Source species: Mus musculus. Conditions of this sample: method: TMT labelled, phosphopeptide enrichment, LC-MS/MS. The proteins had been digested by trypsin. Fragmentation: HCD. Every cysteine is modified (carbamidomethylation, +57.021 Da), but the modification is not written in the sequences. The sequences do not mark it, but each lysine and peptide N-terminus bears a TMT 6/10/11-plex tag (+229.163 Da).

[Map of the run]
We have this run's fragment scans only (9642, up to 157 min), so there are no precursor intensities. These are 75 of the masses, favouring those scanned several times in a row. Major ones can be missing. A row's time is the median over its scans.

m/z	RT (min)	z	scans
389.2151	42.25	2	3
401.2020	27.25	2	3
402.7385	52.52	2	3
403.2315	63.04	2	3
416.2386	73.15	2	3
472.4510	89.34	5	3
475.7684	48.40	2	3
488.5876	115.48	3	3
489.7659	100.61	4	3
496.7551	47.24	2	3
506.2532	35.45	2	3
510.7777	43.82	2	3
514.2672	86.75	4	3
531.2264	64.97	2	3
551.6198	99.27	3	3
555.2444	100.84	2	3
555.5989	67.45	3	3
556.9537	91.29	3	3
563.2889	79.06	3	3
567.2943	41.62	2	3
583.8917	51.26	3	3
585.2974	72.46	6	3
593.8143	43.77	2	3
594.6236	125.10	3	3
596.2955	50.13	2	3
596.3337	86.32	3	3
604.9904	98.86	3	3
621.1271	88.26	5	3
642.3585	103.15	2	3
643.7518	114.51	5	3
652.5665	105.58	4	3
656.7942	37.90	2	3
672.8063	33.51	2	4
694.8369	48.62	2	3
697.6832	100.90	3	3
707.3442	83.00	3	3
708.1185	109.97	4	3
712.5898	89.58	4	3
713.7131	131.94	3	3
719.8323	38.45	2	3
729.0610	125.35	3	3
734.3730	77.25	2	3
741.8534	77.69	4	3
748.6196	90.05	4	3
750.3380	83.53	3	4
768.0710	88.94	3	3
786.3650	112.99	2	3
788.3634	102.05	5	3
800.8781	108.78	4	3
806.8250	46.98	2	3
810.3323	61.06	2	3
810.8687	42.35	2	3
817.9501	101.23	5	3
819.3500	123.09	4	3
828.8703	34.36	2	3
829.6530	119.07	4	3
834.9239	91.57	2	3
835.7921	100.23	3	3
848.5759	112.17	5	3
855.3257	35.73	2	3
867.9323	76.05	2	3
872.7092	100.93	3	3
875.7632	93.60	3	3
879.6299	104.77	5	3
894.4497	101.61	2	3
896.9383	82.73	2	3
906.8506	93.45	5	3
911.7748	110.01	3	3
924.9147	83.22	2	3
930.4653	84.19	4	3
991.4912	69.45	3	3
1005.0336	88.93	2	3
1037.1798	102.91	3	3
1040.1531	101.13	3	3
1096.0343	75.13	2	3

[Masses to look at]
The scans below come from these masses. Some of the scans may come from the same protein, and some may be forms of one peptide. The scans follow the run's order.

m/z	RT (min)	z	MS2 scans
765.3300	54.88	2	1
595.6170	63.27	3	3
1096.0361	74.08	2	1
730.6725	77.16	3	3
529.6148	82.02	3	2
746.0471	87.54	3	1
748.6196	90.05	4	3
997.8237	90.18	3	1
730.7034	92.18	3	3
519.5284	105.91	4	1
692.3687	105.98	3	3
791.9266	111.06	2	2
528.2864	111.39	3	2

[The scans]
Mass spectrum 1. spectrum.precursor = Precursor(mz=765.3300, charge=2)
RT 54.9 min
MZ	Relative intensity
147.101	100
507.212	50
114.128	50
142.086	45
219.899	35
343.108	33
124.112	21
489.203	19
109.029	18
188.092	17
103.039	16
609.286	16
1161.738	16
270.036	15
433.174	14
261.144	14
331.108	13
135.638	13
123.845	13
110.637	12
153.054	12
Annotated peaks: nothing assigned
Possible peptides: unassigned

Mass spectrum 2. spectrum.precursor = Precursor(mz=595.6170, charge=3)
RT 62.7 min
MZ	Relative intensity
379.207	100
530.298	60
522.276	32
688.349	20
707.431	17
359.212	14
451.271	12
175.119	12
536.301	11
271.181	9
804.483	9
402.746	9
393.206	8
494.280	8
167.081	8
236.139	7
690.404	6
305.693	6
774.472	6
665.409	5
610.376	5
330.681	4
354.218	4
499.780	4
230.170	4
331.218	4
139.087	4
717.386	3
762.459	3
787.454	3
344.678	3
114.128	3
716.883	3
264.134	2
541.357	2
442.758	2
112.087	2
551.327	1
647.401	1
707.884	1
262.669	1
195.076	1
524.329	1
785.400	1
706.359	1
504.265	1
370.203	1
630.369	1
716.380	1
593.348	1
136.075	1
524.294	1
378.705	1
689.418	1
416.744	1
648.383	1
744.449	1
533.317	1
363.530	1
Annotated peaks:
y1	175.119
y2	331.218
y4	541.357
y4++	271.181
b1	359.212
b2	522.276
y4-NH3	524.329
y4-NH3++	262.669
y5-H3PO4	610.376
y5-H3PO4++	305.693
y6-H3PO4	707.431
y6-H3PO4++	354.218
y7-H3PO4	804.483
y7-H3PO4++	402.746
y8-H3PO4++	451.271
b2-H2O	504.265
b4-H3PO4	688.349
b5-H3PO4	785.400
a2	494.280
imm(R-NH3)	112.087
imm(Y)	136.075
intact tag	230.170
Possible peptides:
  EYPS[Phospho]PPPS[Phospho]PLRR - 99%

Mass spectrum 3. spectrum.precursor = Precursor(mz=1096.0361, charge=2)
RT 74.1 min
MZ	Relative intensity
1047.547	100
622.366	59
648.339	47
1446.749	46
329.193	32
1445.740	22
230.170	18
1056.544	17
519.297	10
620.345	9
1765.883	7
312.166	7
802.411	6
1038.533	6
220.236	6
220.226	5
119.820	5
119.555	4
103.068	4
Annotated peaks:
y3	329.193
y6	622.366
b3	519.297
b4	648.339
b6	802.411
y3-NH3	312.166
y15-H3PO4	1445.740
a4	620.345
intact tag	230.170
Possible peptides:
  STTEPGPPGYSVS[Phospho]PPVPGR - 75%
  STTEPGPPGYS[Phospho]VSPPVPGR - 10%
Positional isomers that this scan does not fully resolve.

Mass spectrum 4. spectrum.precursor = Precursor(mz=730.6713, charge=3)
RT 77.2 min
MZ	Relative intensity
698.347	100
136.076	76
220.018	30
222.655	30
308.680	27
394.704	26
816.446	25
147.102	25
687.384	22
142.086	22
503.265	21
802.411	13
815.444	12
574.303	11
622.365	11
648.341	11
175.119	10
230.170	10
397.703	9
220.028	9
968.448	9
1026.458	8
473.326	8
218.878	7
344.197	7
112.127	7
Annotated peaks:
y1	175.119
y3++	222.655
y5++	308.680
y7++	394.704
b3	503.265
b4	574.303
b5	687.384
b7	815.444
imm(Y)	136.076
intact tag	230.170
Possible peptides:
  SADALAGYAAS[Phospho]DGDGDRLR - 60%
  SADALAGY[Phospho]AASDGDGDRLR - 30%
Positional isomers that this scan does not fully resolve.

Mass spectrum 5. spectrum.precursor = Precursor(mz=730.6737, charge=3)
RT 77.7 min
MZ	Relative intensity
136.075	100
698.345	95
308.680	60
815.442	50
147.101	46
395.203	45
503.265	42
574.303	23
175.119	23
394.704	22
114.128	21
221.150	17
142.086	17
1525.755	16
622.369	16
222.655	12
Annotated peaks:
y1	175.119
y3++	222.655
y5++	308.680
y7++	394.704
b3	503.265
b4	574.303
b7	815.442
imm(Y)	136.075
Possible peptides:
  SADALAGYAAS[Phospho]DGDGDRLR - 75%
  SADALAGY[Phospho]AASDGDGDRLR - 15%
Positional isomers that this scan does not fully resolve.

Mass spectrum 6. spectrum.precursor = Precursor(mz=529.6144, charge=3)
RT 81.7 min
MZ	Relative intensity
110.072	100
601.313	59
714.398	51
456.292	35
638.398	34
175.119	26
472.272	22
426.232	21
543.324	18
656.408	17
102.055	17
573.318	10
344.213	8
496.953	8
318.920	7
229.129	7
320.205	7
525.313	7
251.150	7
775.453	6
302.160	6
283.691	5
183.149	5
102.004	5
Annotated peaks:
y1	175.119
y4	456.292
b1	344.213
b2	472.272
b3	601.313
b4	714.398
b5++	426.232
y2-NH3	229.129
y5-H3PO4	525.313
y6-H3PO4	638.398
y7-H3PO4	775.453
a3	573.318
precursor-H3PO4+++	496.953
int IH	251.150
imm(E)	102.055
imm(H)	110.072
Possible peptides:
  NQEIHLS[Phospho]PIAR - 99%

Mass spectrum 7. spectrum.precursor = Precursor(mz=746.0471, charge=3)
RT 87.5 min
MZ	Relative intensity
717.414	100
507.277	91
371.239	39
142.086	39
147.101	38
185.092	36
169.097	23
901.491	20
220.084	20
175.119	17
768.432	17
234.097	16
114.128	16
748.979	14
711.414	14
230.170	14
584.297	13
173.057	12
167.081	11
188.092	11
Annotated peaks:
y1	175.119
y3	371.239
b2	507.277
b4	717.414
b6	901.491
y7-H3PO4	711.414
y8-H3PO4	768.432
int PS-H2O	167.081
int PA	169.097
int PS	185.092
intact tag	230.170
Possible peptides:
  NYPLPSPAATEGGSLT[Phospho]PVR - 75%
  NYPLPSPAATEGGS[Phospho]LTPVR - 15%
Positional isomers that this scan does not fully resolve.

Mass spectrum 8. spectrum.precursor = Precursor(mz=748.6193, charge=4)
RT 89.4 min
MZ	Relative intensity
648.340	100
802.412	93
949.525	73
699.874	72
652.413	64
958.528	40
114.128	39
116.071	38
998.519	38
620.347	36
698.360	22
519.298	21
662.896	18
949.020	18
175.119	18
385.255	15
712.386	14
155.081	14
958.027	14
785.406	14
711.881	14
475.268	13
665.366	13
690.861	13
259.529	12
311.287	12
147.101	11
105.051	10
Annotated peaks:
y1	175.119
y3	385.255
y6	652.413
y13++	711.881
b3	519.298
b4	648.340
b6	802.412
y13-H3PO4++	662.896
a4	620.347
y13++ isotope	712.386
Possible peptides:
  STTEPGPPGYSVS[Phospho]PPVPGRS[Phospho]PGLPIR - 70%
  STTEPGPPGYS[Phospho]VSPPVPGRS[Phospho]PGLPIR - 10%
  STTEPGPPGY[Phospho]SVSPPVPGRS[Phospho]PGLPIR - 10%
Positional isomers that this scan does not fully resolve.

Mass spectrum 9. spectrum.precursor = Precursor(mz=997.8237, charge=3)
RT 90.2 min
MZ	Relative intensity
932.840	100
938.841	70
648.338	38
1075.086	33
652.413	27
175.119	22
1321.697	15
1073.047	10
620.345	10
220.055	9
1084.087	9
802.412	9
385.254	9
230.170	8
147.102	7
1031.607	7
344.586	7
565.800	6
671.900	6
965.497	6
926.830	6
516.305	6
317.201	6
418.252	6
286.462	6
Annotated peaks:
y1	175.119
y3	385.254
y6	652.413
b1	317.201
b2	418.252
b4	648.338
b6	802.412
y10-H3PO4	1031.607
y10-H3PO4++	516.305
a4	620.345
intact tag	230.170
Possible peptides:
  STTEPGPPGYSVS[Phospho]PPVPGRS[Phospho]PGLPIR - 40%
  STTEPGPPGYS[Phospho]VSPPVPGRS[Phospho]PGLPIR - 20%
  STTEPGPPGY[Phospho]SVSPPVPGRS[Phospho]PGLPIR - 10%
  STTEPGPPGYS[Phospho]VS[Phospho]PPVPGRSPGLPIR - 10%
Positional isomers that this scan does not fully resolve.

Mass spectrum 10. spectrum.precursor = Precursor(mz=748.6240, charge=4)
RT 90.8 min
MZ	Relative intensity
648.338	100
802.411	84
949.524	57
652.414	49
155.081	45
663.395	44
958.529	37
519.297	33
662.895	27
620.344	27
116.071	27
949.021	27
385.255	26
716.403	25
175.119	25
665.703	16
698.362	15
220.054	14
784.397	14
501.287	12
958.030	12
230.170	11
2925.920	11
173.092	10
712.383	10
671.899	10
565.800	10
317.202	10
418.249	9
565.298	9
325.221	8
Annotated peaks:
y1	175.119
y3	385.255
y6	652.414
y10++	565.298
b1	317.202
b2	418.249
b3	519.297
b4	648.338
b6	802.411
y13-H3PO4++	662.895
b3-H2O	501.287
b6-H2O	784.397
a4	620.344
int PG	155.081
intact tag	230.170
y10++ isotope	565.800
y13-H3PO4++ isotope	663.395
Possible peptides:
  STTEPGPPGYSVS[Phospho]PPVPGRS[Phospho]PGLPIR - 65%
  STTEPGPPGYS[Phospho]VSPPVPGRS[Phospho]PGLPIR - 15%
  STTEPGPPGY[Phospho]SVSPPVPGRS[Phospho]PGLPIR - 10%
Positional isomers that this scan does not fully resolve.

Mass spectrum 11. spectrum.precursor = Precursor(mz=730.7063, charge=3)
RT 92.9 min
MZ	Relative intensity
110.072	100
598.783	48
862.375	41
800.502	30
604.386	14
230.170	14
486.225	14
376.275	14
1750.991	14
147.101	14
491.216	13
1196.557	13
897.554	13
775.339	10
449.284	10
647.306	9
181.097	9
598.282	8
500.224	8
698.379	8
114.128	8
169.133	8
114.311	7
Annotated peaks:
y1	376.275
y3	604.386
y5	800.502
y6	897.554
y6++	449.284
b4	775.339
b5	862.375
b6++	500.224
b6-H2O++	491.216
b8-H3PO4++	598.282
imm(H)	110.072
intact tag	230.170
Possible peptides:
  WDDESHIT[Phospho]PPVEVK - 85%
  WDDES[Phospho]HITPPVEVK - 5%
Positional isomers that this scan does not fully resolve.

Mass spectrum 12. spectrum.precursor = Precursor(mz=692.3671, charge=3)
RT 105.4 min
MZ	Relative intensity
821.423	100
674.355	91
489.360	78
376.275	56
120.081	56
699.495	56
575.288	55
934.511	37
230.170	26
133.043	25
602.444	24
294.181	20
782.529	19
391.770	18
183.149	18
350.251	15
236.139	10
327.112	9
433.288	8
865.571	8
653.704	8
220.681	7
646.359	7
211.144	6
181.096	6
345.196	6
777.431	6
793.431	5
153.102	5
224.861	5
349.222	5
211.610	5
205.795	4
Annotated peaks:
y1	376.275
y2	489.360
y3	602.444
y4	699.495
y4++	350.251
b1	345.196
b3	575.288
b4	674.355
b5	821.423
b6	934.511
y5-H3PO4	782.529
y5-H3PO4++	391.770
a4	646.359
a5	793.431
int PL-CO	183.149
int PL	211.144
imm(F)	120.081
imm(C(cam))	133.043
intact tag	230.170
Possible peptides:
  DTEVFICTT[Phospho]PLLK - 98%

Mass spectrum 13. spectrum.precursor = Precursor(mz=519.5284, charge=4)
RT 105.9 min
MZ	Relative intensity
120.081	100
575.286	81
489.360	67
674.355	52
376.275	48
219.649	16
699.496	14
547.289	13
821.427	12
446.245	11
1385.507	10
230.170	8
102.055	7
The same neutral mass as scan 12, in a different charge state and at about the same time. Shared peaks include scan 12's b3, b4, b5, y1, y2 and y4.
Annotated peaks:
y1	376.275
y2	489.360
y4	699.496
b2	446.245
b3	575.286
b4	674.355
b5	821.427
a3	547.289
imm(E)	102.055
imm(F)	120.081
intact tag	230.170
Possible peptides:
  DTEVFICTT[Phospho]PLLK - 80%
  DTEVFICT[Phospho]TPLLK - 20%
Positional isomers that this scan does not fully resolve.

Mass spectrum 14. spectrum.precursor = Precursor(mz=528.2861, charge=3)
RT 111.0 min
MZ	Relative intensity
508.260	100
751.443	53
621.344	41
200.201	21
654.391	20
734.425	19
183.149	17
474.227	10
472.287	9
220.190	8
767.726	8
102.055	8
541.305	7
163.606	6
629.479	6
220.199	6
Annotated peaks:
y4	472.287
b2	508.260
b3	621.344
b4	734.425
y5-H3PO4	541.305
y6-H3PO4	654.391
y7-H3PO4	751.443
Possible peptides:
  YDILPLS[Phospho]PLSR - 95%

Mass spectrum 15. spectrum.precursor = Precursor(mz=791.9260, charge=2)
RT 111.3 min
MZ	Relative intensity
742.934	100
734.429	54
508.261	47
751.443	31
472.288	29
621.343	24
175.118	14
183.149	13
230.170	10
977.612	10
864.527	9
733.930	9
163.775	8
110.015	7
Same neutral mass as scan 14, in a different charge state and at about the same time. Recurring here: that scan's b2, b3, b4 and y4.
Annotated peaks:
y1	175.118
y4	472.288
b2	508.261
b3	621.343
b4	734.429
y7-H3PO4	751.443
y8-H3PO4	864.527
y9-H3PO4	977.612
precursor-H3PO4++	742.934
intact tag	230.170
Possible peptides:
  YDILPLS[Phospho]PLSR - 98%

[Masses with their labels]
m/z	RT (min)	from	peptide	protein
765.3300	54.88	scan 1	unknown	-
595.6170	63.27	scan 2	EYPS[Phospho]PPPS[Phospho]PLRR	Tanc2
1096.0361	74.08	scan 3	STTEPGPPGYSVS[Phospho]PPVPGR (site uncertain)	Hepacam
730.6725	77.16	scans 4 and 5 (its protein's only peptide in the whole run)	SADALAGYAAS[Phospho]DGDGDRLR (site uncertain)	Begain (rests on one peptide)
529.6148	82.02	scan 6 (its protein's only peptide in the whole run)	NQEIHLS[Phospho]PIAR	Ptprr (rests on one peptide)
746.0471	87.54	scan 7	NYPLPSPAATEGGSLT[Phospho]PVR (site uncertain)	Rptor
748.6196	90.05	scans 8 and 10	STTEPGPPGYSVS[Phospho]PPVPGRS[Phospho]PGLPIR (site uncertain)	Hepacam
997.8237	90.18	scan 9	STTEPGPPGYSVS[Phospho]PPVPGRS[Phospho]PGLPIR (only a guess)	Hepacam, if the peptide is right
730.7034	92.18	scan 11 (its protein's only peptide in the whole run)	WDDESHIT[Phospho]PPVEVK (site uncertain)	Znf638 (rests on one peptide)
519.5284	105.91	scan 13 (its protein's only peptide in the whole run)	DTEVFICTT[Phospho]PLLK (site uncertain)	Nt5c (rests on one peptide)
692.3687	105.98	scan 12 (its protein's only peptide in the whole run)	DTEVFICTT[Phospho]PLLK	Nt5c (rests on one peptide)
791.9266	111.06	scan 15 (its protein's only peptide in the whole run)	YDILPLS[Phospho]PLSR	Ctdnep1 (rests on one peptide)
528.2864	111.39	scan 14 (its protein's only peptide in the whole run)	YDILPLS[Phospho]PLSR	Ctdnep1 (rests on one peptide)

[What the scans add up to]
- Scans 3, 8 and 10: 2 peptides of Hepatic and glial cell adhesion molecule (Hepacam, Q640R3). These scans cover residues 333-358 of its 418 residues. Scan 9 may belong here too.